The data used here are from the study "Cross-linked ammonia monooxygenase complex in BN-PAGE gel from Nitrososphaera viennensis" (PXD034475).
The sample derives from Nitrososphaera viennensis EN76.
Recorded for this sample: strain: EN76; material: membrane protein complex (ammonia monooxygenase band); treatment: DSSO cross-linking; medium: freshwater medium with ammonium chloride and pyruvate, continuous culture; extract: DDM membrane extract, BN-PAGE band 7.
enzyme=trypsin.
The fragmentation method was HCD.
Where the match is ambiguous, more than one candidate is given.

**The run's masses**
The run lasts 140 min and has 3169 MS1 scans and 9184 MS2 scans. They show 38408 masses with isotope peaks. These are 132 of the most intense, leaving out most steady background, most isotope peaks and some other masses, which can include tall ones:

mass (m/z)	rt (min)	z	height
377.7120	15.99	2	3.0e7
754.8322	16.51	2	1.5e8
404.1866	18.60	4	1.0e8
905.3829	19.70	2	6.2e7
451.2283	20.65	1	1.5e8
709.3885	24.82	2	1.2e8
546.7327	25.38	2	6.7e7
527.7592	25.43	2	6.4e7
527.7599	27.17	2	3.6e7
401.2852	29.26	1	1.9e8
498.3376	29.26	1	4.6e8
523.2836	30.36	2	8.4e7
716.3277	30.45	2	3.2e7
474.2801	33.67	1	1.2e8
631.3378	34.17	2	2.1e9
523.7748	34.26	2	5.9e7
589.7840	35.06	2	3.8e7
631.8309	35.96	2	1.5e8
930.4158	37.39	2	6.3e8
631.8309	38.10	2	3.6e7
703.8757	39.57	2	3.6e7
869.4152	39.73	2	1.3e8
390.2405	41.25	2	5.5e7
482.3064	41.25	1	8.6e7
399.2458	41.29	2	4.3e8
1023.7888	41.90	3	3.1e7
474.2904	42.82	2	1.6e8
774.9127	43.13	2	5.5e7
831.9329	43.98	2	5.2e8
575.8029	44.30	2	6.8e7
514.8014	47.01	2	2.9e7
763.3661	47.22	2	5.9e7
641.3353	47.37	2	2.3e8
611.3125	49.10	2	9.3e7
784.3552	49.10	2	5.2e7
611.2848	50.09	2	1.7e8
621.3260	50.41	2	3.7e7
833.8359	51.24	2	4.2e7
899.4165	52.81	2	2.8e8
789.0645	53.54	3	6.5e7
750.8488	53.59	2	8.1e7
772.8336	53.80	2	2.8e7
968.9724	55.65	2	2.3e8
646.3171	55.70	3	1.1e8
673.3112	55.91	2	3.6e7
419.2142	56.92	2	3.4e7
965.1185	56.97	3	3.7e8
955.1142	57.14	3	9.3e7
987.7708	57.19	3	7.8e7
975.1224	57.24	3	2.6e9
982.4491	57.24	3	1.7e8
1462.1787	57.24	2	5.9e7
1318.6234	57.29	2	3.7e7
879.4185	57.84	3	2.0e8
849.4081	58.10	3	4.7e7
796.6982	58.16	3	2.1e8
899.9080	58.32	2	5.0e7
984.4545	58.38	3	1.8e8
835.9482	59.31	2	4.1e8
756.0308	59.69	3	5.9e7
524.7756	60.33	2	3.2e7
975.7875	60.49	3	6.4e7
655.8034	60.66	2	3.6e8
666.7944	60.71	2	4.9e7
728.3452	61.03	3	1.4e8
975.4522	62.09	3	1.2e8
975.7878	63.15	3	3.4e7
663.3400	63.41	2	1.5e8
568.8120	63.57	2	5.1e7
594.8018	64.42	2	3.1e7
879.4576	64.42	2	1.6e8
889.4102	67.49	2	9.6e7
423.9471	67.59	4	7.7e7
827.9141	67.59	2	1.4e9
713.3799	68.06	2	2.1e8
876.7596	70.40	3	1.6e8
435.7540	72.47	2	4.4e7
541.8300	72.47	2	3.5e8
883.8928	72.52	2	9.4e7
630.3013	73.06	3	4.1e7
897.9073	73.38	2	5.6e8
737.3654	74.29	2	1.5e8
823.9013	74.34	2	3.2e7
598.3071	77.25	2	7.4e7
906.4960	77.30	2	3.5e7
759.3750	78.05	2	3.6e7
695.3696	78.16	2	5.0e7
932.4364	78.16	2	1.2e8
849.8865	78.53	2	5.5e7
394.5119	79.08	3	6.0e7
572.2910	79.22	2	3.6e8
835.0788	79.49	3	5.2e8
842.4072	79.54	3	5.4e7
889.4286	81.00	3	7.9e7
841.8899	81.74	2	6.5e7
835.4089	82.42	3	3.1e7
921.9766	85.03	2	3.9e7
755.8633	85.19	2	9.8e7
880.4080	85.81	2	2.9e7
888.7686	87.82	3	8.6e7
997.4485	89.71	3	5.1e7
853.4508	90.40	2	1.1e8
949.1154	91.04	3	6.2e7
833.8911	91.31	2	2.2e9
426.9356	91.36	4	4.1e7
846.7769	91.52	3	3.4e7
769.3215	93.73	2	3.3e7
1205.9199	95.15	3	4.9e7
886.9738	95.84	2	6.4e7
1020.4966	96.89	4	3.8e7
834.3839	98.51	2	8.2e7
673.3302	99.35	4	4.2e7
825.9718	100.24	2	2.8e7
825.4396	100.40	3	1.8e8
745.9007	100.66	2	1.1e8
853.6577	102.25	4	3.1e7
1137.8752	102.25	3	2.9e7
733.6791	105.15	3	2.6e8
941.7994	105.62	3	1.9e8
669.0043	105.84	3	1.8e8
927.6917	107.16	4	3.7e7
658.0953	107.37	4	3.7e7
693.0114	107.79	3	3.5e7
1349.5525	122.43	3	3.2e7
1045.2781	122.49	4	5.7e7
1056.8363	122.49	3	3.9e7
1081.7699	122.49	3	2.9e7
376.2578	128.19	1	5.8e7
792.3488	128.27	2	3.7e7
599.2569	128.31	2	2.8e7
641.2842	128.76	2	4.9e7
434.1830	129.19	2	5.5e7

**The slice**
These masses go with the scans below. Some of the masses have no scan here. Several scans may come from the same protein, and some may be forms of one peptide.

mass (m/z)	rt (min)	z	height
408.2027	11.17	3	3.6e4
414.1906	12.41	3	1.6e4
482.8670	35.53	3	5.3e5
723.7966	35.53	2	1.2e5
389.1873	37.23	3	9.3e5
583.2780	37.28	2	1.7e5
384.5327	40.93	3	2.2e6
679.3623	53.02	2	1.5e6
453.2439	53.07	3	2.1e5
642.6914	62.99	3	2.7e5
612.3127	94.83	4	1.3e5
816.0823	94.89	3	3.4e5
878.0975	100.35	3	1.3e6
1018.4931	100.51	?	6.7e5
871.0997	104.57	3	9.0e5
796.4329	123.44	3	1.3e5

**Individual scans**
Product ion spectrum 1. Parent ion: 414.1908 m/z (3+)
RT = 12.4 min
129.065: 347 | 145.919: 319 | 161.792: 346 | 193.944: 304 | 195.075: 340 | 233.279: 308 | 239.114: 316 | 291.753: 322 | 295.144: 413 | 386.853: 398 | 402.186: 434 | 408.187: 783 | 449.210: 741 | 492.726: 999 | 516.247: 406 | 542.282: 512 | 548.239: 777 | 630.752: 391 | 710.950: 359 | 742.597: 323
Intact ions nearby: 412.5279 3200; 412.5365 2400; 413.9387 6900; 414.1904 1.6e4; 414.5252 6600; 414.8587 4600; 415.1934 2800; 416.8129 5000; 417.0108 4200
Fragment matches: b2-H2O (239.114), prec-H2O^3 (408.187), y7^2 (449.210), y8^2 (492.726), y4-CH4SO (542.282), y9-NH3^2 (548.239)
First choice: QQSGPHFM[Oxidation]HR (confidence 0.50)

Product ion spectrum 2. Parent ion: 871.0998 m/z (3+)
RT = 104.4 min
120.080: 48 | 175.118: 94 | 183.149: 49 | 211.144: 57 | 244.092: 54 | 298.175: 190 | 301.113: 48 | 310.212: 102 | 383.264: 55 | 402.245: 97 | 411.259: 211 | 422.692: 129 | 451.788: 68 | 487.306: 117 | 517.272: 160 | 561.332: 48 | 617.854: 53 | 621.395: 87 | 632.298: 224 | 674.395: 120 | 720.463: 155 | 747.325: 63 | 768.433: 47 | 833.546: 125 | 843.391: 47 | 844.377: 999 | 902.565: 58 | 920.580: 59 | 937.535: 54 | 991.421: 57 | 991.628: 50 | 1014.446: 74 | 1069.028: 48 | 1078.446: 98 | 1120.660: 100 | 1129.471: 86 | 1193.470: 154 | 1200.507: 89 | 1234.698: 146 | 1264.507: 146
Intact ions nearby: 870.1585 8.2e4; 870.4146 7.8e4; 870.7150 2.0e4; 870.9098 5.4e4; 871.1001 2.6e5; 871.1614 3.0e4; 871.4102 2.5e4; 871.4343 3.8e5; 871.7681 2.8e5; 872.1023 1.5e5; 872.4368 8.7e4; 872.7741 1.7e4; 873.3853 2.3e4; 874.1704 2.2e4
Fragment matches: y1 (175.118), internal-LP-CO (183.149), internal-LP (211.144), internal-EN (244.092), b3 (298.175), internal-PVL (310.212), a4 (383.264), y3 (402.245), b4 (411.259), y7^2 (422.692), y4 (517.272), b6 (621.395), y5 (632.298), b7 (720.463), y6 (747.325), b8 (833.546), y7 (844.377), b9-H2O (902.565), b9 (920.580), y8 (991.421), y9-CH4SO (1014.446), y9 (1078.446), b11 (1120.660), y10-CH4SO (1129.471), y10 (1193.470), y11-CH4SO (1200.507), b12 (1234.698), y11 (1264.507)
First choice: TPVLPIVLSAENLADSM[Oxidation]PDN[Deamidated]DNIR (confidence 0.98)

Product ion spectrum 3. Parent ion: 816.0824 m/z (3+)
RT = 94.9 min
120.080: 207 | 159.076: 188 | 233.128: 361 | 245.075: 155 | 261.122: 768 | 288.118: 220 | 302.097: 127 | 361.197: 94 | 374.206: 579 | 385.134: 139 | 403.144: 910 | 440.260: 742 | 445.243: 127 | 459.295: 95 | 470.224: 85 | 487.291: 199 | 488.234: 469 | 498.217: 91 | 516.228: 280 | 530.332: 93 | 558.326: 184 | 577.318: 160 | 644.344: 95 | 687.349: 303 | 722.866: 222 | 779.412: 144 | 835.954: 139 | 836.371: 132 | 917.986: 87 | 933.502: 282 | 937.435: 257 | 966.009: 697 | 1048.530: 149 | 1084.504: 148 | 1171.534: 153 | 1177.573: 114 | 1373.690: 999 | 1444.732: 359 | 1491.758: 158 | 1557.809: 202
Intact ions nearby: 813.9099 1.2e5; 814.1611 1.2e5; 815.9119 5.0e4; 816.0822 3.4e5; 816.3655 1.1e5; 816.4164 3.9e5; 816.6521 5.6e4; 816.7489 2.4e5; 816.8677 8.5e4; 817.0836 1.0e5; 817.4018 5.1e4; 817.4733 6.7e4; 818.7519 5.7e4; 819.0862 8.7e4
Fragment matches: b2 (159.076), internal-PY-CO (233.128), internal-ED (245.075), internal-PY (261.122), b3 (288.118), internal-GED (302.097), internal-IPY (374.206), b4-H2O (385.134), b4 (403.144), y4 (440.260), internal-IPYI (487.291), a5 (488.234), b5-H2O (498.217), b5 (516.228), internal-PYIIA (558.326), y5 (577.318), y12^2 (687.349), y13^2 (722.866), y14^2 (779.412), y15^2 (835.954), y8 (933.502), y17^2 (966.009), y9 (1048.530), y10 (1177.573), y12 (1373.690), y13 (1444.732), y14 (1557.809)
First choice: TGEDIPYIIAPVEDGWLHPPAR (confidence 0.99)

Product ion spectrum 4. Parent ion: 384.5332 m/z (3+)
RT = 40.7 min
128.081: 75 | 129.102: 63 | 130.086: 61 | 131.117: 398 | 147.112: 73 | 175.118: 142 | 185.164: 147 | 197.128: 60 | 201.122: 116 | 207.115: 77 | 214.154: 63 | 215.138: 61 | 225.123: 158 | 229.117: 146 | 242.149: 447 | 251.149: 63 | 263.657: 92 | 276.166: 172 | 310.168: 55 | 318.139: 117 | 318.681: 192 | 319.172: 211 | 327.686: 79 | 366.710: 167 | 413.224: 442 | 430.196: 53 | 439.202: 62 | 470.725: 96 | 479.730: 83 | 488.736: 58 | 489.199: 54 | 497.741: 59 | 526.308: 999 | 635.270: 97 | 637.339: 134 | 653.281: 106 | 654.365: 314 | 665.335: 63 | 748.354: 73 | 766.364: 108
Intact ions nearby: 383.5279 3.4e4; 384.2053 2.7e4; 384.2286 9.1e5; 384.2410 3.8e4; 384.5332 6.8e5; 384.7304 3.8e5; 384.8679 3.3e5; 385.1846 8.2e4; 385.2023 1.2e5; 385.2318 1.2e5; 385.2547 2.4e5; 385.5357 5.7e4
Fragment matches: -
First choice: no reliable match

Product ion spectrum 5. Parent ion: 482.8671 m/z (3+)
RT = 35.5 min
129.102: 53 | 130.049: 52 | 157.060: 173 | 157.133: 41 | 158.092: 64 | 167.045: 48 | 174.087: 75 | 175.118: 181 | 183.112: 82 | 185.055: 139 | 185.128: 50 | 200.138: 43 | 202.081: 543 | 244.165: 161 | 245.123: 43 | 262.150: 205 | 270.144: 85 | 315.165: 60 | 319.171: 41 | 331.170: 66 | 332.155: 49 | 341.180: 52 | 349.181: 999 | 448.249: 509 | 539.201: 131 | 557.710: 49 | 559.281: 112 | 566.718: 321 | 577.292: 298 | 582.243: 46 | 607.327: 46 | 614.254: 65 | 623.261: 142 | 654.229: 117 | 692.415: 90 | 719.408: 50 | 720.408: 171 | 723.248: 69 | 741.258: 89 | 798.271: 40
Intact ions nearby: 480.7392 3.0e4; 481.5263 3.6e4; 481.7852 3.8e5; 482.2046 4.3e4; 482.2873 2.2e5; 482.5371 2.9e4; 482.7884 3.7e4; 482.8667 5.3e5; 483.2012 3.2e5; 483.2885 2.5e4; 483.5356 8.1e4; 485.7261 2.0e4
Fragment matches: internal-LA-CO (157.133), y1-NH3 (158.092), a2 (174.087), y1 (175.118), b2-NH3 (185.055), internal-LA (185.128), b2 (202.081), y2-NH3 (245.123), y2 (262.150), b3 (315.165), y3-H2O (331.170), y3-NH3 (332.155), y3 (349.181), y4 (448.249), b5 (539.201), y10-H2O^2 (557.710), y5-H2O (559.281), y10^2 (566.718), y5 (577.292), y11-H2O^2 (614.254), y11^2 (623.261), b6 (654.229), b7-H2O (723.248), b7 (741.258)
First choice: SNLAEDSEEVSSR and an aluminium ion in place of three protons (+23.958 Da), position not fixed by the fragments (confidence 0.90)

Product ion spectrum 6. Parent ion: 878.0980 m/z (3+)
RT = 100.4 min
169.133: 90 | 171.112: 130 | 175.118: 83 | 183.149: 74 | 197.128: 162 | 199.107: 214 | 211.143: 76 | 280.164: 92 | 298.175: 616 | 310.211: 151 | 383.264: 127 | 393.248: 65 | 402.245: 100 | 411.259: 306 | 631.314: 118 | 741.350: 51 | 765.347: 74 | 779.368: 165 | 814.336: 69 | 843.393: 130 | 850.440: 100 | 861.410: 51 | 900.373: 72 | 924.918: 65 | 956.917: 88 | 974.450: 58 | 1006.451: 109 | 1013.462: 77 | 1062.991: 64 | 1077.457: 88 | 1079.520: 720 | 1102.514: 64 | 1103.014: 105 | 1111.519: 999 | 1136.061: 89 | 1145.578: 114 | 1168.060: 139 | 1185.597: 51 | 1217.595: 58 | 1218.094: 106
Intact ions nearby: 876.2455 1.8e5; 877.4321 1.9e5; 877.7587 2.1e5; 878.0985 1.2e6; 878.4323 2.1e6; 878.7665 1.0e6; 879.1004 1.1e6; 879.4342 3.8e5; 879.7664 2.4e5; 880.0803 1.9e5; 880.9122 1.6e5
Against scan 2, the neutral mass is about 20.99 Da heavier. The peaks in common include scan 2's b3, b4, y1 and y3.
Fragment matches: internal-PV-CO (169.133), a2 (171.112), y1 (175.118), internal-LP-CO (183.149), internal-PV (197.128), b2 (199.107), internal-LP (211.143), b3-H2O (280.164), b3 (298.175), internal-PVL (310.211), a4 (383.264), b4-H2O (393.248), y3 (402.245), b4 (411.259), y5 (631.314), y7 (843.393), y16^2 (900.373), y17-CH4SO^2 (924.918), y17^2 (956.917), y18-CH4SO^2 (974.450), y18^2 (1006.451), y9-CH4SO (1013.462), y19^2 (1062.991), y9 (1077.457), y20-CH4SO^2 (1079.520), y20-H2O^2 (1102.514), y20-NH3^2 (1103.014), y20^2 (1111.519), y21-CH4SO^2 (1136.061), y21^2 (1168.060), y22-CH4SO^2 (1185.597), y22^2 (1217.595), y22^2 M+1 (1218.094)
First choice: TPVLPIVLSAENLADSM[Oxidation]PDNDNIR + a sodium ion in place of a proton (+21.982 Da) (site open) (confidence 0.90)

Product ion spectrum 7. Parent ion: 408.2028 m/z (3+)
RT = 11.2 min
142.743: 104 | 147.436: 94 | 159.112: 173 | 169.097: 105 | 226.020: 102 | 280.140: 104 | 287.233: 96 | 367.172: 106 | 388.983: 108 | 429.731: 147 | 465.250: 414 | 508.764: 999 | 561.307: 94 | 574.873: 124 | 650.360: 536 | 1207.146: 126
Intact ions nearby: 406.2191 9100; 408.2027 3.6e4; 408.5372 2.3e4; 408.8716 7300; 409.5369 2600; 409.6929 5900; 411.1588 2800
Fragment matches: y3^2 (159.112), y6 (650.360)
First choice: ESQDLDFAVAK (confidence 0.60)

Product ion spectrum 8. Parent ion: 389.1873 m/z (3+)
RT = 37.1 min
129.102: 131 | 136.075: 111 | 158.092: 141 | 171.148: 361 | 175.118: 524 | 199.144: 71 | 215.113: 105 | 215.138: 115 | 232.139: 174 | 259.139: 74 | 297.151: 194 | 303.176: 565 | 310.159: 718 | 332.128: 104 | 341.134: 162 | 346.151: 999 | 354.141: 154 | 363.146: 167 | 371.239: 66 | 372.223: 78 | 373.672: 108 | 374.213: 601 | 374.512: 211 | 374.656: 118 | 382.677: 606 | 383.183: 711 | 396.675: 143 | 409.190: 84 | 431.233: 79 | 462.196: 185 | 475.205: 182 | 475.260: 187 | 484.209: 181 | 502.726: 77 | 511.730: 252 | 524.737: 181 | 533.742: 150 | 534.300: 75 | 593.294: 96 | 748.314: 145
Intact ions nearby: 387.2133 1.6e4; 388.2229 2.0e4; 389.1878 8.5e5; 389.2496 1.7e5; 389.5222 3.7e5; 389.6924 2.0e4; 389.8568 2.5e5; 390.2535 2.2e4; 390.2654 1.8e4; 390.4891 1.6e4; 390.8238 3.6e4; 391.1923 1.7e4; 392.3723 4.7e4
Fragment matches: y1-NH3 (158.092), a2 (171.148), y1 (175.118), b2 (199.144), y2-NH3 (215.113), y2 (232.139), y3 (303.176), y4 (374.213), prec-H2O^3 (383.183), y9-H2O^2 (475.205), y5 (475.260), y9^2 (484.209), y10-H2O^2 (524.737), y10^2 (533.742)
First choice: VVLEPDTAAGR plus a calcium ion in place of two protons (+37.947 Da), site not determined (confidence 0.90)

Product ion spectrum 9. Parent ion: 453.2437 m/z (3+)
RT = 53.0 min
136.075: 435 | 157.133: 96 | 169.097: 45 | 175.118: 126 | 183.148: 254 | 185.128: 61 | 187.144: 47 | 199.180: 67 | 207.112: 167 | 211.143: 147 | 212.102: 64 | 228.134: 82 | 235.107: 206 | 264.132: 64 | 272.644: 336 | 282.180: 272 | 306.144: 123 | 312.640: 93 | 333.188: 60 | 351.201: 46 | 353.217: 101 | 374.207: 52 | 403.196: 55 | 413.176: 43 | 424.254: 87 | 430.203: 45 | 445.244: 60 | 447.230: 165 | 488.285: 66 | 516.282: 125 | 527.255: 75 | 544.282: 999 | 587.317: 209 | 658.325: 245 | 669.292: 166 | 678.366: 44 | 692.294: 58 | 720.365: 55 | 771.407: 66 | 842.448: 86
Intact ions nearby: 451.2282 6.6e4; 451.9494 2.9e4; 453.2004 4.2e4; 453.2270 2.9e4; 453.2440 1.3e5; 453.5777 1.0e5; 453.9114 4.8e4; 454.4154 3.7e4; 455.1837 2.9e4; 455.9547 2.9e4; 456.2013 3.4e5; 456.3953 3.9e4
Fragment matches: imm. Y (136.075), internal-IA-CO (157.133), internal-AP (169.097), y1 (175.118), internal-PI-CO (183.148), internal-IA (185.128), a2 (207.112), internal-PI (211.143), internal-NP (212.102), internal-LN (228.134), b2 (235.107), y5-NH3^2 (264.132), y5^2 (272.644), internal-API (282.180), b3 (306.144), y3 (333.188), internal-AAPI (353.217), b4 (403.196), y4-NH3 (430.203), y4 (447.230), a5 (488.285), b5 (516.282), y5-NH3 (527.255), y5 (544.282), b6 (587.317), y6 (658.325), y7 (771.407), y8 (842.448)
First choice: YAAPIALNPNTGR (confidence 0.99)

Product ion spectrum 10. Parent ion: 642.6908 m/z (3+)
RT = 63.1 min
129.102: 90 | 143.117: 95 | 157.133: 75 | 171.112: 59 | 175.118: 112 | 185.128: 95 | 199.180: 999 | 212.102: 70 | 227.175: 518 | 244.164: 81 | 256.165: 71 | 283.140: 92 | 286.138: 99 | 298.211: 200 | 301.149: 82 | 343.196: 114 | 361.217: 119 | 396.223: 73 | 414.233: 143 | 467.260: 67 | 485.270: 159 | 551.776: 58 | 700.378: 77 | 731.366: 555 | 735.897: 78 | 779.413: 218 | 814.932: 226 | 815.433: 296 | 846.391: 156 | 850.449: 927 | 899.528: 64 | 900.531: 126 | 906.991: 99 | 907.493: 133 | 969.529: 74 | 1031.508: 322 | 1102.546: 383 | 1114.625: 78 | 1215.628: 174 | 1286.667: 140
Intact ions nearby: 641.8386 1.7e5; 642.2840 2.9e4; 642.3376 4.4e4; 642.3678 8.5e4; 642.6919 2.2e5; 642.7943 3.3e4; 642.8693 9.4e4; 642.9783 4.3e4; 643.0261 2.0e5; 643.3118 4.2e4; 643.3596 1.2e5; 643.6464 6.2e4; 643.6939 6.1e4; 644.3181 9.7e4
Fragment matches: internal-LA-CO (157.133), y1 (175.118), internal-LA (185.128), a2 (199.180), b2 (227.175), internal-LAA (256.165), b3 (298.211), internal-GKD (301.149), internal-LAAS (343.196), y3 (361.217), y11^2 (551.776), y14^2 (700.378), y7 (731.366), y15^2 (735.897), y16^2 (779.413), y17^2 (814.932), y17^2 M+1 (815.433), y8 (846.391), y18^2 (850.449), y19^2 (906.991), y19^2 M+1 (907.493), y10 (1031.508), y11 (1102.546), y12 (1215.628), y13 (1286.667)
First choice: LLAASALAIAGKDPASDSVR (confidence 0.99)

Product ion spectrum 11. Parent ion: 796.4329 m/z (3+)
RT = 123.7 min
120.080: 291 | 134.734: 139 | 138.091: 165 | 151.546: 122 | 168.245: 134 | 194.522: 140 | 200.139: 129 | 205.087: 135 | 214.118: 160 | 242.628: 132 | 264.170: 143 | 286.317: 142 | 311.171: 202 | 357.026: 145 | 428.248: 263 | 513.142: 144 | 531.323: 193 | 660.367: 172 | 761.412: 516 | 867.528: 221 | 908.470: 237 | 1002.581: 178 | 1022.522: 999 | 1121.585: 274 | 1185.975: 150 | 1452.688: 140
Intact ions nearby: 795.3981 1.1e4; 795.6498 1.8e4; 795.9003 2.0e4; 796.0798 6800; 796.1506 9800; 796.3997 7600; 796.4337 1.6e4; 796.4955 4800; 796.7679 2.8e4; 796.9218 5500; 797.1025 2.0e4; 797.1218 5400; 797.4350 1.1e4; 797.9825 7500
Fragment matches: imm. F (120.080), internal-VN (214.118), b3-H2O (311.171), b4 (428.248), y5 (531.323), y6 (660.367), y7 (761.412), b8 (867.528), y9 (1022.522), y10 (1121.585)
First choice: ISQVLVNLVDNAVNFTESGVIR (confidence 0.90)

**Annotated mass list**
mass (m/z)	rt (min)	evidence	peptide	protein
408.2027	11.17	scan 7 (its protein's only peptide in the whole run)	ESQDLDFAVAK (uncertain)	Nucleotidyltransferase (A0A060HSJ1), if the peptide is right (rests on one peptide)
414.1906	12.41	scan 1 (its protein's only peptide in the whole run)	QQSGPHFM[Oxidation]HR (only a guess)	Copper resistance protein CopC/CopD (A0A060HK45), if the peptide is right (rests on one peptide)
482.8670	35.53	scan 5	SNLAEDSEEVSSR with an aluminium ion in place of three protons (+23.958 Da) (unlocalised)	histidine kinase (A0A060HFY7)
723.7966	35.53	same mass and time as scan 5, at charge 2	SNLAEDSEEVSSR, carrying an aluminium ion in place of three protons (+23.958 Da) at an undetermined site	histidine kinase (A0A060HFY7)
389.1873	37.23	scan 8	VVLEPDTAAGR with a calcium ion in place of two protons (+37.947 Da) (unlocalised)	histidine kinase (A0A060HFY7)
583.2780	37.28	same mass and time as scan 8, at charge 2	VVLEPDTAAGR and a calcium ion in place of two protons (+37.947 Da), position not fixed by the fragments	histidine kinase (A0A060HFY7)
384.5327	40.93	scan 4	unlabelled	-
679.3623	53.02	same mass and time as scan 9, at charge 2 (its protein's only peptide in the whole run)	YAAPIALNPNTGR	YncE family protein (A0A060HGV4) (rests on one peptide)
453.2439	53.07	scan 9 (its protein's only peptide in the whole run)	YAAPIALNPNTGR	YncE family protein (A0A060HGV4) (rests on one peptide)
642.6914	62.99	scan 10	LLAASALAIAGKDPASDSVR	histidine kinase (A0A060HFY7)
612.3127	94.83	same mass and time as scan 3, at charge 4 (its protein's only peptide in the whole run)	TGEDIPYIIAPVEDGWLHPPAR	Uncharacterized protein (A0A060HUR1) (rests on one peptide)
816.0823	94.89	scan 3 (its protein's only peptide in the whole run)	TGEDIPYIIAPVEDGWLHPPAR	Uncharacterized protein (A0A060HUR1) (rests on one peptide)
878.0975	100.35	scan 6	TPVLPIVLSAENLADSM[Oxidation]PDNDNIR with a sodium ion in place of a proton (+21.982 Da) (unlocalised)	histidine kinase (A0A060HFY7)
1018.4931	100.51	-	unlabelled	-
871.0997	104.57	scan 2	TPVLPIVLSAENLADSM[Oxidation]PDN[Deamidated]DNIR	histidine kinase (A0A060HFY7)
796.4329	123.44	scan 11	ISQVLVNLVDNAVNFTESGVIR	histidine kinase (A0A060HFY7)

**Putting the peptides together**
- Scans 2, 5, 6, 8, 10 and 11: 5 peptides of histidine kinase (NVIE_001040, A0A060HFY7). These scans cover residues 51-63, 74-93, 384-407 and 486-518 of its 590 residues.